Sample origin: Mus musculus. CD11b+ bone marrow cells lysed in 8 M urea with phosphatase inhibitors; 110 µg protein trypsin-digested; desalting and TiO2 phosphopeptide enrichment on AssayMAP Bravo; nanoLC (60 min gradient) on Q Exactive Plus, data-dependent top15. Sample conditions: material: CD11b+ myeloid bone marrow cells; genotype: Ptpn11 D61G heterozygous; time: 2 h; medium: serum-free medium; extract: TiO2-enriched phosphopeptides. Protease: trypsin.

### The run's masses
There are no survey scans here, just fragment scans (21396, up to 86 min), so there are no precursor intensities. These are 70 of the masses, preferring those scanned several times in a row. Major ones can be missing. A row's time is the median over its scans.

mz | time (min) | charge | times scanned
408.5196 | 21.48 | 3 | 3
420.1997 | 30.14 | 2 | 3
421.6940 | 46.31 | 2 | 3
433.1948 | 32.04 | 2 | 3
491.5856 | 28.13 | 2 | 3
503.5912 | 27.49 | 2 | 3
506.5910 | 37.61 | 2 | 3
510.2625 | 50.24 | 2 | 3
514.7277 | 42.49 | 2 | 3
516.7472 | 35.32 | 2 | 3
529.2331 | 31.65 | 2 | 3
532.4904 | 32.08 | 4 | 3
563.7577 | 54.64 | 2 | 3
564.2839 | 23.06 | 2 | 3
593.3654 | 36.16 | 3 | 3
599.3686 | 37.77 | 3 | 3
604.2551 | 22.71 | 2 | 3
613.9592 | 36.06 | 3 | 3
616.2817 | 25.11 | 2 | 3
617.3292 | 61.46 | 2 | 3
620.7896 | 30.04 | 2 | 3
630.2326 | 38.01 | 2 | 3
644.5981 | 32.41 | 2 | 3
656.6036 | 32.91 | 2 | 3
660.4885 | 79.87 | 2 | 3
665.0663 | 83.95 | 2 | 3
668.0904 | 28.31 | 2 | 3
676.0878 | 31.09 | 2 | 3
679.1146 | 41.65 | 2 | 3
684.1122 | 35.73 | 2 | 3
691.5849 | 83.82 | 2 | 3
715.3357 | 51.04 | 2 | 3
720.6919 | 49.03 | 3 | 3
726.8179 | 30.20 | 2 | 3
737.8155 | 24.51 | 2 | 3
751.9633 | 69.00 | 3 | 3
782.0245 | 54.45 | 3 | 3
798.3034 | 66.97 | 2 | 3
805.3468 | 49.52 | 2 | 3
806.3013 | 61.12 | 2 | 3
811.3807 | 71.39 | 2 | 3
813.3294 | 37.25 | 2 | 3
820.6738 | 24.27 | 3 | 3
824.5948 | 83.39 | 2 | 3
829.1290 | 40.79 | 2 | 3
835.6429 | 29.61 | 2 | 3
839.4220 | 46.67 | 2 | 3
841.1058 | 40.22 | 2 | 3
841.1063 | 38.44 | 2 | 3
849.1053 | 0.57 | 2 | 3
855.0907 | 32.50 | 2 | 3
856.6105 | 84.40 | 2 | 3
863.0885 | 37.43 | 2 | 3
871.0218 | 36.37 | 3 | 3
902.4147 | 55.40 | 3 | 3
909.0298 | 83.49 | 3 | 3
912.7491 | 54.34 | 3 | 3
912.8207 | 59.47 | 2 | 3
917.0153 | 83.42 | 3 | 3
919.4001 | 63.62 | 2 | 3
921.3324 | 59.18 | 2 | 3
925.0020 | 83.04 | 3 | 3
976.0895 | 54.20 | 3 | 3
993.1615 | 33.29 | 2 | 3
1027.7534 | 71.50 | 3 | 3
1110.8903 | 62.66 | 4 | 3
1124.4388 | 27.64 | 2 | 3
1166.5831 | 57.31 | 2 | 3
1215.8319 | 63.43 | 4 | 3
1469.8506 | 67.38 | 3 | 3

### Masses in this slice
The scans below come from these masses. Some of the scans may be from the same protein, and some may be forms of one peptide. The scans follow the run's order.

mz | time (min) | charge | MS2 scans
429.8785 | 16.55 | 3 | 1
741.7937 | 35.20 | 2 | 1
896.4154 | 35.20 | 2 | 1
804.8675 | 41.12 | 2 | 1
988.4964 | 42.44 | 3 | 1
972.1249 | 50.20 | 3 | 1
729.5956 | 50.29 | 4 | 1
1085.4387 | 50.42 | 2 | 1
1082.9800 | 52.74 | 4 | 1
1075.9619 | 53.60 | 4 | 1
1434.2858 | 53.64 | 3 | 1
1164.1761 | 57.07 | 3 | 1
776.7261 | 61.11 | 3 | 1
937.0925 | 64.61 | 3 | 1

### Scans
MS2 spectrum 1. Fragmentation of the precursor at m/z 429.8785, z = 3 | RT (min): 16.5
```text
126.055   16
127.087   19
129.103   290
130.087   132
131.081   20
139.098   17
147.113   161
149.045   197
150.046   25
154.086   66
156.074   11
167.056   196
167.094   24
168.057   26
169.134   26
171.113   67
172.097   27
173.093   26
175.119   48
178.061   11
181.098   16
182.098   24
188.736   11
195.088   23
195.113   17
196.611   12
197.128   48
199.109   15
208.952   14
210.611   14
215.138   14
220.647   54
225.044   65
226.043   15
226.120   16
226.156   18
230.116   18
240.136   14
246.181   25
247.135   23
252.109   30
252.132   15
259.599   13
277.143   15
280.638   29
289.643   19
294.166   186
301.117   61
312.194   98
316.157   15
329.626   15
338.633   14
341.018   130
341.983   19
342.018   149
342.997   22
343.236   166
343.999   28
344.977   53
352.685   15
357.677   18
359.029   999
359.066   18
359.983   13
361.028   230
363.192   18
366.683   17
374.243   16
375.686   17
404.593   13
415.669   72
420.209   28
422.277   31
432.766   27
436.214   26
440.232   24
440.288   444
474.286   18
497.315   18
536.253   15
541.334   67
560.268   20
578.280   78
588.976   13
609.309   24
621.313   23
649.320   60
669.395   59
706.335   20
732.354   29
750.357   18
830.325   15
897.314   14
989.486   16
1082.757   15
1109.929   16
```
Candidate: RHS[+79.9663]GTGATPPVK
Estimated confidence: 0.98
Source protein: Paired amphipathic helix protein Sin3a (Sin3a, Q60520)
Fragment assignments: 147.11 is y1 | 246.18 is y2 | 343.24 is y3 | 440.29 is y4 | 220.65 is y4++ | 541.33 is y5 | 669.40 is y7 | 294.17 is b2 | 259.60 is b4++ | 338.63 is b6++ | 129.10 is y1-H2O | 130.09 is y1-NH3 | 422.28 is y4-H2O | 277.14 is b2-NH3 | 363.19 is b3-H3PO4 | 182.10 is b3-H3PO4++ | 420.21 is b4-H3PO4 | 210.61 is b4-H3PO4++ | 301.12 is b5-H2O++ | 578.28 is b6-H3PO4 | 289.64 is b6-H3PO4++ | 329.63 is b6-H2O++ | 649.32 is b7-H3PO4 | 750.36 is b8-H3PO4 | 830.33 is b8-H2O | 375.69 is b8-H3PO4++ | 415.67 is b8-H2O++ | 230.12 is TGA internal

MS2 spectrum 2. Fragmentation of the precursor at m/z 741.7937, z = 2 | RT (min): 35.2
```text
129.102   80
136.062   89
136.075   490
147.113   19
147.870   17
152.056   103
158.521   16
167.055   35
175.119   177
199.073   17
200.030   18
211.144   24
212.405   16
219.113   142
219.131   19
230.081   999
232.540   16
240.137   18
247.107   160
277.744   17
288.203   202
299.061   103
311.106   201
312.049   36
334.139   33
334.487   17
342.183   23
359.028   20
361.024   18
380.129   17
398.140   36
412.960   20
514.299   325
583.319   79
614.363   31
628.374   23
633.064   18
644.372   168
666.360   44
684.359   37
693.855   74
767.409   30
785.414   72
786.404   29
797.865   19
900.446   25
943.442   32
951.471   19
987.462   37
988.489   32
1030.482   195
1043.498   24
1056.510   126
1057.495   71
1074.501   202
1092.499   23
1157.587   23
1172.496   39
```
Candidate: YM[+15.9949]SSDTTS[+79.9663]PELR
Estimated confidence: 0.95
Source protein: Paired amphipathic helix protein Sin3a (Sin3a, Q60520)
Fragment assignments: 175.12 is y1 | 288.20 is y2 | 514.30 is y4 | 1172.50 is y10 | 311.11 is b2 | 398.14 is b3 | 583.32 is y5-H3PO4 | 684.36 is y6-H3PO4 | 785.41 is y7-H3PO4 | 900.45 is y8-H3PO4 | 1074.50 is y10-H3PO4 | 247.11 is b2-CH4SO | 334.14 is b3-CH4SO | 380.13 is b3-H2O | 136.08 is imm Y

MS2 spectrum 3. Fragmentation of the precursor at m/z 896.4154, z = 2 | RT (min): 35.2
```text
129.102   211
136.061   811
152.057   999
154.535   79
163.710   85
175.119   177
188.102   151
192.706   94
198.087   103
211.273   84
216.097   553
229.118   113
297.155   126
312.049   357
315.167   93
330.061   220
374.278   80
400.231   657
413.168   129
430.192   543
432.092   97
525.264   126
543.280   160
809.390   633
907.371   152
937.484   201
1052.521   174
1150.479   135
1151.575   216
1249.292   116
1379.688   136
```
Candidate: NTVDIVDKPENS[+79.9663]PQR
Estimated confidence: 0.99
Source protein: PHD finger protein 3 (Phf3, B2RQG2)
Fragment assignments: 175.12 is y1 | 400.23 is y3 | 907.37 is y7 | 1150.48 is y9 | 216.10 is b2 | 315.17 is b3 | 430.19 is b4 | 543.28 is b5 | 809.39 is y7-H3PO4 | 937.48 is y8-H3PO4 | 1052.52 is y9-H3PO4 | 1151.58 is y10-H3PO4 | 1379.69 is y12-H3PO4 | 198.09 is b2-H2O | 297.16 is b3-H2O | 413.17 is b4-NH3 | 525.26 is b5-H2O | 188.10 is a2 | 229.12 is DI internal

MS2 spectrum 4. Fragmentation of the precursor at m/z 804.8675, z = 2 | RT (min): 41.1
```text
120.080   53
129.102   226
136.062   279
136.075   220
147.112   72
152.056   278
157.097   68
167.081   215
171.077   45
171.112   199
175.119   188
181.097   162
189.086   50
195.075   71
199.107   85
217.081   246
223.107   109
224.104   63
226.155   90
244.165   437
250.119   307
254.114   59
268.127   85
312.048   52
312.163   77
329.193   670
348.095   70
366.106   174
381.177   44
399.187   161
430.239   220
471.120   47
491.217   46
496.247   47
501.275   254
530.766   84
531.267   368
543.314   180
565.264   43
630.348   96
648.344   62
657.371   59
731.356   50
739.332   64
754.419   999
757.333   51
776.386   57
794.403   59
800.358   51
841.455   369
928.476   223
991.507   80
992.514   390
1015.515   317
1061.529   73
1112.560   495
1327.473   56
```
Candidate: TDLS[+79.9663]PSSSPGVATPGR
Estimated confidence: 0.99
Source protein: Microtubule organization protein AKNA (Akna, Q80VW7)
Fragment assignments: 175.12 is y1 | 329.19 is y3 | 430.24 is y4 | 501.28 is y5 | 657.37 is y7 | 754.42 is y8 | 841.46 is y9 | 928.48 is y10 | 1015.52 is y11 | 1112.56 is y12 | 217.08 is b2 | 312.16 is y3-NH3 | 399.19 is b4-H3PO4 | 757.33 is b8-H3PO4 | 189.09 is a2 | 129.10 is GV-CO internal | 157.10 is GV internal | 171.11 is VA internal | 181.10 is TP-H2O internal | 199.11 is TP internal

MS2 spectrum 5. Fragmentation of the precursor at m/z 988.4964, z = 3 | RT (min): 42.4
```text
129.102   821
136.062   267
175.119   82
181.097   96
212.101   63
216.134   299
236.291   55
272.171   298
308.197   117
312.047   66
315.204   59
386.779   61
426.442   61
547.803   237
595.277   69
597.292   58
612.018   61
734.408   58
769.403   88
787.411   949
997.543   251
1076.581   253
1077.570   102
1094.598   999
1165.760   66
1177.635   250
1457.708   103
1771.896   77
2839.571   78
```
Candidate: VSKPSQLQAHTPASQQT[+79.9663]PPLPPYASPR
Estimated confidence: 0.50
Close rivals: VSKPSQLQAHTPAS[+79.9663]QQTPPLPPYASPR (prob. 0.35)
The peaks do not settle the modification site.
Source protein: Paired amphipathic helix protein Sin3a (Sin3a, Q60520)
Fragment assignments (first sequence): 175.12 is y1 | 272.17 is y2 | 787.41 is y7 | 997.54 is y9 | 1094.60 is y10 | 547.80 is y10++ | 315.20 is b3 | 1076.58 is b10 | 1177.64 is b11 | 769.40 is y7-H2O | 1077.57 is y10-NH3 | 1771.90 is b17-H3PO4 | 216.13 is SK internal | 308.20 is PPL internal

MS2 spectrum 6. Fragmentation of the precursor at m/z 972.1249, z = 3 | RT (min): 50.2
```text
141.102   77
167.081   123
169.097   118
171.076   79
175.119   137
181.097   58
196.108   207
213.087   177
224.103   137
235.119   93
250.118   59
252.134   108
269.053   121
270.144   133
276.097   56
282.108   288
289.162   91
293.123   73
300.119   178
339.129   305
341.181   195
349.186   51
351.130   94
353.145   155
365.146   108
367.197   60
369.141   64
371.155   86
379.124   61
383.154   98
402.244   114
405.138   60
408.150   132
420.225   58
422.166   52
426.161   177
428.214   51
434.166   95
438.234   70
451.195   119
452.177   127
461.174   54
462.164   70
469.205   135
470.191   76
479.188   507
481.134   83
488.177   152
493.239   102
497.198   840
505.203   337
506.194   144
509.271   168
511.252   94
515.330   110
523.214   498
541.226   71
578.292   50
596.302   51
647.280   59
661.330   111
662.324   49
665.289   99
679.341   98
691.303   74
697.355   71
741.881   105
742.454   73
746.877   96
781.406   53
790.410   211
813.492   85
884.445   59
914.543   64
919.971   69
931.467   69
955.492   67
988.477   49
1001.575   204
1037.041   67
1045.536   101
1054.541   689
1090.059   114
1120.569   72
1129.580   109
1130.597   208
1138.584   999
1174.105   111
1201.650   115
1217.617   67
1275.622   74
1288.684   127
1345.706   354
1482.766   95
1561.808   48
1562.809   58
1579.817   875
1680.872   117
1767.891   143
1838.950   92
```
Candidate: TS[+79.9663]PDSAPAPTAASTPHGSAESTANLLLNR
Estimated confidence: 0.98
Source protein: Microtubule organization protein AKNA (Akna, Q80VW7)
Fragment assignments: 175.12 is y1 | 289.16 is y2 | 402.24 is y3 | 515.33 is y4 | 742.45 is y6 | 813.49 is y7 | 914.54 is y8 | 1001.58 is y9 | 1201.65 is y11 | 1288.68 is y12 | 1345.71 is y13 | 1482.77 is y14 | 741.88 is y14++ | 1579.82 is y15 | 790.41 is y15++ | 1680.87 is y16 | 1767.89 is y17 | 884.45 is y17++ | 1838.95 is y18 | 919.97 is y18++ | 955.49 is y19++ | 1054.54 is y21++ | 1090.06 is y22++ | 1138.58 is y23++ | 1174.11 is y24++ | 1217.62 is y25++ | 269.05 is b2 | 481.13 is b4 | 1561.81 is y15-H2O | 1562.81 is y15-NH3 | 781.41 is y15-H2O++ | 1045.54 is y21-H2O++ | 1129.58 is y23-H2O++ | 171.08 is b2-H3PO4 | 383.15 is b4-H3PO4 | 470.19 is b5-H3PO4 | 541.23 is b6-H3PO4 | 141.10 is AP-CO internal | 169.10 is AP internal | 213.09 is PD internal | 235.12 is PH internal | 252.13 is APT-H2O internal | 270.14 is APT internal | 282.11 is PDS-H2O internal | 300.12 is PDS internal | 341.18 is APTA internal | 367.20 is PAPT internal | 371.16 is PDSA internal | 428.21 is PTAAS internal | 438.23 is PAPTA internal | 509.27 is PAPTAA internal

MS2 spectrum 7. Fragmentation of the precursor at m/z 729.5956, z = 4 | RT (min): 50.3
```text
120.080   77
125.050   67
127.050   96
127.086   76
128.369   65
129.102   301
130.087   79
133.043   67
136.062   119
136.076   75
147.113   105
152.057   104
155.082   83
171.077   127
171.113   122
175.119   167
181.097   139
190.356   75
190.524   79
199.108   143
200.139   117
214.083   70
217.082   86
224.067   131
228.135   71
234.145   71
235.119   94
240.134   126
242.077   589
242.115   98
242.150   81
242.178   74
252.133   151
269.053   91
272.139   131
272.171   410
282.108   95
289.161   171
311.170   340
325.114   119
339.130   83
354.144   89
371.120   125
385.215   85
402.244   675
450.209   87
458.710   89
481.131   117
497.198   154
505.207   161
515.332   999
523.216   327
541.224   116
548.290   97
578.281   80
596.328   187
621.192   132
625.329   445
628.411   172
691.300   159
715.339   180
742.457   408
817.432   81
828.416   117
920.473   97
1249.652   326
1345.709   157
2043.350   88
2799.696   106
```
Candidate: TS[+79.9663]PDSAPAPTAASTPHGSAESTANLLLNR at M+1
Estimated confidence: 0.80
Close rivals: T[+79.9663]SPDSAPAPTAASTPHGSAESTANLLLNR at M+1 (prob. 0.05)
The peaks do not settle the modification site.
Source protein: Microtubule organization protein AKNA (Akna, Q80VW7)
Fragment assignments (first sequence): 175.12 is y1 | 289.16 is y2 | 402.24 is y3 | 515.33 is y4 | 628.41 is y5 | 742.46 is y6 | 1345.71 is y13 | 269.05 is b2 | 481.13 is b4 | 272.14 is y2-NH3 | 385.22 is y3-NH3 | 171.08 is b2-H3PO4 | 541.22 is b6-H3PO4 | 621.19 is b6-H2O | 240.13 is APA internal | 450.21 is PHGSA internal

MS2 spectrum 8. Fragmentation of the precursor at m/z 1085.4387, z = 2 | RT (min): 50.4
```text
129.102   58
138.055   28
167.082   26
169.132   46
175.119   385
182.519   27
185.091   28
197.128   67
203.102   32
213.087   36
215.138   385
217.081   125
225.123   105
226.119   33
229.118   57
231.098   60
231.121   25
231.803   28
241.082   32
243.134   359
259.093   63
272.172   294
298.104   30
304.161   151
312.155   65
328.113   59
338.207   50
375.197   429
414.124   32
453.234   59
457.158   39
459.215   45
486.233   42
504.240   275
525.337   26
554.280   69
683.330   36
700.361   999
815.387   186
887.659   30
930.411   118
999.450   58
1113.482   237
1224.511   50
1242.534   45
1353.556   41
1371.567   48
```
Candidate: ELLDTEEENS[+79.9663]DDPVEAER
Estimated confidence: 0.99
Source protein: Paired amphipathic helix protein Sin3a (Sin3a, Q60520)
Fragment assignments: 175.12 is y1 | 304.16 is y2 | 375.20 is y3 | 504.24 is y4 | 700.36 is y6 | 815.39 is y7 | 930.41 is y8 | 243.13 is b2 | 486.23 is y4-H2O | 1113.48 is y10-H3PO4 | 1371.57 is y12-H3PO4 | 225.12 is b2-H2O | 338.21 is b3-H2O | 453.23 is b4-H2O | 554.28 is b5-H2O | 683.33 is b6-H2O | 215.14 is a2 | 169.13 is PV-CO internal | 185.09 is DP-CO internal | 197.13 is PV internal | 203.10 is TE-CO internal | 213.09 is DP internal | 217.08 is DT internal | 229.12 is LD internal | 231.10 is TE internal | 241.08 is EE-H2O internal | 259.09 is EE internal | 312.16 is DPV internal | 328.11 is DDP internal

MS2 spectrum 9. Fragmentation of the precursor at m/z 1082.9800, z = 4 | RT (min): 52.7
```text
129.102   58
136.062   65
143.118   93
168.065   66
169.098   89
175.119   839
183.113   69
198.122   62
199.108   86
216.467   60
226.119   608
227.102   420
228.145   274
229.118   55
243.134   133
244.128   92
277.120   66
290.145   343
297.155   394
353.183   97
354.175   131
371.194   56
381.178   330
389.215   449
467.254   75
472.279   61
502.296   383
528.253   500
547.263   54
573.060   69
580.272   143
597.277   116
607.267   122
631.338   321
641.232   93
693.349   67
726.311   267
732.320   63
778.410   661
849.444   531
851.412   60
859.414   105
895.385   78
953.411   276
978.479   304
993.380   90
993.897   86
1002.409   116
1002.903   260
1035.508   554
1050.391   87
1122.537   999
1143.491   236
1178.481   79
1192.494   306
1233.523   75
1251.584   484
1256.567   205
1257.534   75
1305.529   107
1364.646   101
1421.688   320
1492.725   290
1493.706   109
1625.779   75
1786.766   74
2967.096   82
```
Candidate: RAGQDS[+79.9663]EPEPEREPESEPGPEPEPQAGLESGEAFEIVDR at M+2
Estimated confidence: 0.99
Source protein: RUN and FYVE domain-containing protein 1 (Rufy1, Q8BIJ7)
Fragment assignments: 175.12 is y1 | 290.15 is y2 | 389.22 is y3 | 502.30 is y4 | 631.34 is y5 | 778.41 is y6 | 849.44 is y7 | 978.48 is y8 | 1035.51 is y9 | 1122.54 is y10 | 1251.58 is y11 | 1364.65 is y12 | 1421.69 is y13 | 1492.73 is y14 | 859.41 is y16++ | 228.15 is b2 | 528.25 is b5 | 1050.39 is b9 | 1002.41 is b17++ | 1192.49 is b21++ | 1305.53 is b23++ | 597.28 is b6-H3PO4 | 726.31 is b7-H3PO4 | 732.32 is b13-H3PO4++ | 953.41 is b17-H3PO4++ | 993.38 is b17-H2O++ | 993.90 is b17-NH3++ | 1143.49 is b21-H3PO4++ | 198.12 is PQ-CO internal | 199.11 is EP-CO internal | 226.12 is PQ internal | 227.10 is EP internal | 243.13 is LE internal | 277.12 is FE internal | 297.16 is PQA internal | 354.18 is PQAG internal | 371.19 is AGLE internal | 381.18 is EPGP internal | 580.27 is PEPQAG internal | 607.27 is PGPEPE internal | 1002.90 is b17++ 13C

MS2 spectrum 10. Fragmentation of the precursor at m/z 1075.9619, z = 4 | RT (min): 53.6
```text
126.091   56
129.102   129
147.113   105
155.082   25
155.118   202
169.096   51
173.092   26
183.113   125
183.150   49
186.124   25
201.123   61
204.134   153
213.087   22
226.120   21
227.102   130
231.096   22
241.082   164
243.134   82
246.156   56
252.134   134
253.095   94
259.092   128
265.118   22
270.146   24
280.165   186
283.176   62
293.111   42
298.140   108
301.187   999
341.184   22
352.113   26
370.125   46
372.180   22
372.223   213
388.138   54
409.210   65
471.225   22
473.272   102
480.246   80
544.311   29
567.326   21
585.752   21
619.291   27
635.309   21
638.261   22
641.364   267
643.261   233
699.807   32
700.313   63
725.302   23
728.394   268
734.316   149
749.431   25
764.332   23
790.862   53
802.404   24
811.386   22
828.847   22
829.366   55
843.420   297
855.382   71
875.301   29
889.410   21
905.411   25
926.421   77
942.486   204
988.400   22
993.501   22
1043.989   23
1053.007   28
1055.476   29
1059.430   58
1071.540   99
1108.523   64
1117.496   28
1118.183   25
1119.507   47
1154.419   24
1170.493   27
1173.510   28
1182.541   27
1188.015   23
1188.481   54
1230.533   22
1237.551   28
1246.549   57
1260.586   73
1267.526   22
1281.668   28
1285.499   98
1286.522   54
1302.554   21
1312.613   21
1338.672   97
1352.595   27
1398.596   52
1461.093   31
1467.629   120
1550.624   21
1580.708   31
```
Candidate: S[+79.9663]LPEALRDEDEDDLEEEEEEQDHQGPLEVDSPATAPGK at M+2
Estimated confidence: 0.98
Source protein: Microtubule organization protein AKNA (Akna, Q80VW7)
Fragment assignments: 147.11 is y1 | 204.13 is y2 | 301.19 is y3 | 372.22 is y4 | 473.27 is y5 | 544.31 is y6 | 641.36 is y7 | 728.39 is y8 | 843.42 is y9 | 942.49 is y10 | 1071.54 is y11 | 1281.67 is y13 | 1338.67 is y14 | 802.40 is y16++ | 1053.01 is y20++ | 1117.50 is y21++ | 1246.55 is y23++ | 129.10 is y1-H2O | 186.12 is y2-H2O | 283.18 is y3-H2O | 1043.99 is y20-H2O++ | 1173.51 is y22-NH3++ | 1302.55 is y24-NH3++ | 183.11 is b2-H3PO4 | 280.17 is b3-H3PO4 | 409.21 is b4-H3PO4 | 480.25 is b5-H3PO4 | 749.43 is b7-H3PO4 | 993.50 is b9-H3PO4 | 1108.52 is b10-H3PO4 | 1188.48 is b10-H2O | 1237.55 is b11-H3PO4 | 619.29 is b11-H3PO4++ | 1352.60 is b12-H3PO4 | 1467.63 is b13-H3PO4 | 734.32 is b13-H3PO4++ | 1580.71 is b14-H3PO4 | 790.86 is b14-H3PO4++ | 855.38 is b15-H3PO4++ | 253.10 is a2 | 155.08 is GP internal | 169.10 is PA internal | 173.09 is AT internal | 226.12 is APG internal | 227.10 is PE internal | 231.10 is EE-CO internal | 241.08 is EE-H2O internal | 243.13 is LE internal | 252.13 is PAT-H2O internal | 259.09 is EE internal | 270.15 is PAT internal | 298.14 is PEA internal | 341.18 is PATA internal | 370.13 is EEE-H2O internal | 372.18 is LEE internal | 388.14 is EEE internal | 567.33 is PEALR internal

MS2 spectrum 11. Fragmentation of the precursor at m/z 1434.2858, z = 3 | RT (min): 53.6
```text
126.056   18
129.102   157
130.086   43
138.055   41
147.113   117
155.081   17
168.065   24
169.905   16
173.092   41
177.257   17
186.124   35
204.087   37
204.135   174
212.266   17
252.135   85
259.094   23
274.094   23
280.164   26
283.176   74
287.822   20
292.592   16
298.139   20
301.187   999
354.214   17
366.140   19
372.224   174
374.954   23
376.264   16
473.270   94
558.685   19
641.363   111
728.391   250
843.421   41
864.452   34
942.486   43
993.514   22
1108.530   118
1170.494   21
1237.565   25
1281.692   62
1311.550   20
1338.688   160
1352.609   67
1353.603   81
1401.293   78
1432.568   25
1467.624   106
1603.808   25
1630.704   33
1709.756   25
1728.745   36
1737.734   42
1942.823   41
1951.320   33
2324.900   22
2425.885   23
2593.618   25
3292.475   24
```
Candidate: S[+79.9663]LPEALRDEDEDDLEEEEEEQDHQGPLEVDSPATAPGK at M+2
Estimated confidence: 0.80
Close rivals: S[+79.9663]LPEALRDEDEDDLEEEEEEQ[+0.9840]DHQGPLEVDSPATAPGK at M+1 (prob. 0.15)
The extra dalton could be deamidation or an isotope peak.
Source protein: Microtubule organization protein AKNA (Akna, Q80VW7)
Fragment assignments (first sequence): 147.11 is y1 | 204.14 is y2 | 301.19 is y3 | 372.22 is y4 | 473.27 is y5 | 641.36 is y7 | 728.39 is y8 | 843.42 is y9 | 942.49 is y10 | 1338.69 is y14 | 1603.81 is y16 | 129.10 is y1-H2O | 130.09 is y1-NH3 | 186.12 is y2-H2O | 283.18 is y3-H2O | 354.21 is y4-H2O | 280.16 is b3-H3PO4 | 864.45 is b8-H3PO4 | 1108.53 is b10-H3PO4 | 1237.57 is b11-H3PO4 | 1352.61 is b12-H3PO4 | 1432.57 is b12-H2O | 1467.62 is b13-H3PO4 | 1709.76 is b15-H3PO4 | 155.08 is GP internal | 173.09 is AT internal | 259.09 is EE internal | 298.14 is PEA internal | 1353.60 is b12-H3PO4 13C

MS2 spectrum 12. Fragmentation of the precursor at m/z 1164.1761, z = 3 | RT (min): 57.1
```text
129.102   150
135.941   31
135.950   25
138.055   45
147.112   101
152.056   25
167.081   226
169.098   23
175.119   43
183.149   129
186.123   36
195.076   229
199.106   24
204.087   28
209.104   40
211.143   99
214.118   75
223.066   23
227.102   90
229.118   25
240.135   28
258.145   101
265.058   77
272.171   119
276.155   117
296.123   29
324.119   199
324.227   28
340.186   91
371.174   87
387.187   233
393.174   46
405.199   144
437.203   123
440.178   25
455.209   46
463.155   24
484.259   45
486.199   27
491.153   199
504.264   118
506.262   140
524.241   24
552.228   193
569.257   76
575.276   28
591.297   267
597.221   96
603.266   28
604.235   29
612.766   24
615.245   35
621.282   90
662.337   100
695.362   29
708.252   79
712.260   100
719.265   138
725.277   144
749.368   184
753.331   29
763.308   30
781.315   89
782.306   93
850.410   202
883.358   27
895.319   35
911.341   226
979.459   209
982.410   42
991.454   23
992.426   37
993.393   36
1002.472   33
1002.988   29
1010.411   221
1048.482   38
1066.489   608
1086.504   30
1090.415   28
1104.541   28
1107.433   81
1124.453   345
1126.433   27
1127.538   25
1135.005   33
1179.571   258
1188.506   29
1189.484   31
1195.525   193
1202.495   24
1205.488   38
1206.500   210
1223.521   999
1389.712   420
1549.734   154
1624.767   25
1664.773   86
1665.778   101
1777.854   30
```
Candidate: HAC[+57.0215]NNQGEVNVPS[+79.9663]PELDC[+57.0215]PLLSETSASVEEK
Estimated confidence: 0.99
Source protein: PHD finger protein 3 (Phf3, B2RQG2)
Fragment assignments: 147.11 is y1 | 276.16 is y2 | 405.20 is y3 | 504.26 is y4 | 591.30 is y5 | 662.34 is y6 | 749.37 is y7 | 850.41 is y8 | 979.46 is y9 | 1066.49 is y10 | 1179.57 is y11 | 1389.71 is y13 | 695.36 is y13++ | 1549.73 is y14 | 1664.77 is y15 | 1777.85 is y16 | 1002.47 is y18++ | 209.10 is b2 | 597.22 is b5 | 725.28 is b6 | 782.31 is b7 | 911.34 is b8 | 1010.41 is b9 | 1124.45 is b10 | 1223.52 is b11 | 129.10 is y1-H2O | 258.15 is y2-H2O | 387.19 is y3-H2O | 1048.48 is y10-H2O | 708.25 is b6-NH3 | 993.39 is b9-NH3 | 1107.43 is b10-NH3 | 1206.50 is b11-NH3 | 603.27 is b11-H2O++ | 982.41 is a9 | 1195.53 is a11 | 183.15 is PL-CO internal | 186.12 is VN-CO internal | 199.11 is PE-CO internal | 211.14 is PL internal | 214.12 is VN internal | 227.10 is PE internal | 229.12 is EV internal | 265.06 is PS[+79.9663] internal | 324.23 is PLL internal | 340.19 is PEL internal | 371.17 is C[+57.0215]PL internal | 484.26 is C[+57.0215]PLL internal | 486.20 is LDC[+57.0215]P internal | 491.15 is PS[+79.9663]PE internal | 604.24 is PS[+79.9663]PEL internal | 615.25 is PELDC[+57.0215] internal | 719.27 is PS[+79.9663]PELD internal | 1665.78 is y15 13C

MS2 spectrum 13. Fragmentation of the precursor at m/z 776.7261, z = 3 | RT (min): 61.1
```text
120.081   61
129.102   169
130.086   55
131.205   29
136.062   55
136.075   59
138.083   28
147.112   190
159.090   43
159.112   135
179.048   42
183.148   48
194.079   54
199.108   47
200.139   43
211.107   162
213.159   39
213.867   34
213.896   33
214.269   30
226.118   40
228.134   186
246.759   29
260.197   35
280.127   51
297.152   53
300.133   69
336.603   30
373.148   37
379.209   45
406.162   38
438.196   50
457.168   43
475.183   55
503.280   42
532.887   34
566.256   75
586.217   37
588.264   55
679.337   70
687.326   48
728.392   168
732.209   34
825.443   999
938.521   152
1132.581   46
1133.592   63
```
Candidate: VQS[+79.9663]FEELVLAGHLPPQDQIK
Estimated confidence: 0.90
Source protein: Microtubule organization protein AKNA (Akna, Q80VW7)
Fragment assignments: 147.11 is y1 | 260.20 is y2 | 503.28 is y4 | 728.39 is y6 | 825.44 is y7 | 938.52 is y8 | 228.13 is b2 | 129.10 is y1-H2O | 130.09 is y1-NH3 | 211.11 is b2-NH3 | 297.15 is b3-H3PO4 | 200.14 is a2 | 213.16 is LV internal | 226.12 is PQ internal | 379.21 is LAGH internal | 406.16 is FEE internal | 438.20 is PPQD internal | 566.26 is PPQDQ internal | 679.34 is PPQDQI internal | 120.08 is imm F

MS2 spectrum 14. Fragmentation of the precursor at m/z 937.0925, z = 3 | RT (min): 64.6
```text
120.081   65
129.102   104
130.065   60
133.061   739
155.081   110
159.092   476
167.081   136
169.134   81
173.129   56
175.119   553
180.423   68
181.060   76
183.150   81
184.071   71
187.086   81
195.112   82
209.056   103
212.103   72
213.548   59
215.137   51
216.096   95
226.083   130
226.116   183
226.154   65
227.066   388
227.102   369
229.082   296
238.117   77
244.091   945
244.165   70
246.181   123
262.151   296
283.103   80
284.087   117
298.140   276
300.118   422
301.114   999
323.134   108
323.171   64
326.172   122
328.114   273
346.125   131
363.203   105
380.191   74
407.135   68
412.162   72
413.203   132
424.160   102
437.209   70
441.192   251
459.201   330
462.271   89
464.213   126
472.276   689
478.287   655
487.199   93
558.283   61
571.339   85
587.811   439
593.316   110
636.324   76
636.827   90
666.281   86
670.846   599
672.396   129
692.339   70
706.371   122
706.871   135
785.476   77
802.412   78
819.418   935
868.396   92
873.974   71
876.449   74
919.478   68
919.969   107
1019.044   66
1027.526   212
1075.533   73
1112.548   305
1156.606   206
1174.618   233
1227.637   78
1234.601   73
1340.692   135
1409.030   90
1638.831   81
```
Candidate: DQGWGNSQSLPEAPS[+79.9663]PELLEDFRR at M+1
Estimated confidence: 0.90
Source protein: Microtubule organization protein AKNA (Akna, Q80VW7)
Fragment assignments: 175.12 is y1 | 478.29 is y3 | 593.32 is y4 | 1174.62 is y9 | 587.81 is y9++ | 868.40 is y14++ | 244.09 is b2 | 301.11 is b3 | 487.20 is b4 | 1156.61 is y9-H2O | 1340.69 is y11-H3PO4 | 670.85 is y11-H3PO4++ | 706.37 is y12-H3PO4++ | 819.42 is y14-H3PO4++ | 919.48 is y16-H3PO4++ | 1112.55 is y20-H3PO4++ | 226.08 is b2-H2O | 227.07 is b2-NH3 | 283.10 is b3-H2O | 284.09 is b3-NH3 | 216.10 is a2 | 459.20 is a4 | 227.10 is PE internal | 298.14 is PEA internal | 120.08 is imm F | 159.09 is imm W | 706.87 is y12-H3PO4++ 13C

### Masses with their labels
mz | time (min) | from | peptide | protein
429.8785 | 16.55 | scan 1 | RHS[+79.9663]GTGATPPVK | Sin3a
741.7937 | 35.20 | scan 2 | YM[+15.9949]SSDTTS[+79.9663]PELR | Sin3a
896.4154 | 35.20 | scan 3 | NTVDIVDKPENS[+79.9663]PQR | Phf3
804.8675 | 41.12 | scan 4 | TDLS[+79.9663]PSSSPGVATPGR | Akna
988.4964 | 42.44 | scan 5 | VSKPSQLQAHTPASQQT[+79.9663]PPLPPYASPR (site uncertain) | Sin3a
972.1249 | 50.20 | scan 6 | TS[+79.9663]PDSAPAPTAASTPHGSAESTANLLLNR | Akna
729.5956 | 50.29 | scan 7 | TS[+79.9663]PDSAPAPTAASTPHGSAESTANLLLNR at M+1 (site uncertain) | Akna
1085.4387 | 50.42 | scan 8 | ELLDTEEENS[+79.9663]DDPVEAER | Sin3a
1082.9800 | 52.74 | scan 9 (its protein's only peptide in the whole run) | RAGQDS[+79.9663]EPEPEREPESEPGPEPEPQAGLESGEAFEIVDR at M+2 | Rufy1 (rests on one peptide)
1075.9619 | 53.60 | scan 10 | S[+79.9663]LPEALRDEDEDDLEEEEEEQDHQGPLEVDSPATAPGK at M+2 | Akna
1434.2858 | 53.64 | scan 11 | S[+79.9663]LPEALRDEDEDDLEEEEEEQDHQGPLEVDSPATAPGK at M+2 (uncertain) | Akna
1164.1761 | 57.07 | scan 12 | HAC[+57.0215]NNQGEVNVPS[+79.9663]PELDC[+57.0215]PLLSETSASVEEK | Phf3
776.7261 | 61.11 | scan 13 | VQS[+79.9663]FEELVLAGHLPPQDQIK | Akna
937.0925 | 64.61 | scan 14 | DQGWGNSQSLPEAPS[+79.9663]PELLEDFRR at M+1 | Akna

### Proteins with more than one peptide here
- Scans 1, 2, 5 and 8: 4 peptides of Paired amphipathic helix protein Sin3a (Sin3a, Q60520). These scans cover residues 250-276, 429-440, 1081-1098 and 1106-1117 of its 1274 residues.
- Scans 3 and 12: 2 peptides of PHD finger protein 3 (Phf3, B2RQG2). These scans cover residues 237-267 and 366-380 of its 2025 residues.
- Scans 4, 6, 7, 10, 11, 13 and 14: 5 peptides of Microtubule organization protein AKNA (Akna, Q80VW7). These scans cover residues 37-60, 517-532, 563-582, 753-790 and 1015-1043 of its 1404 residues.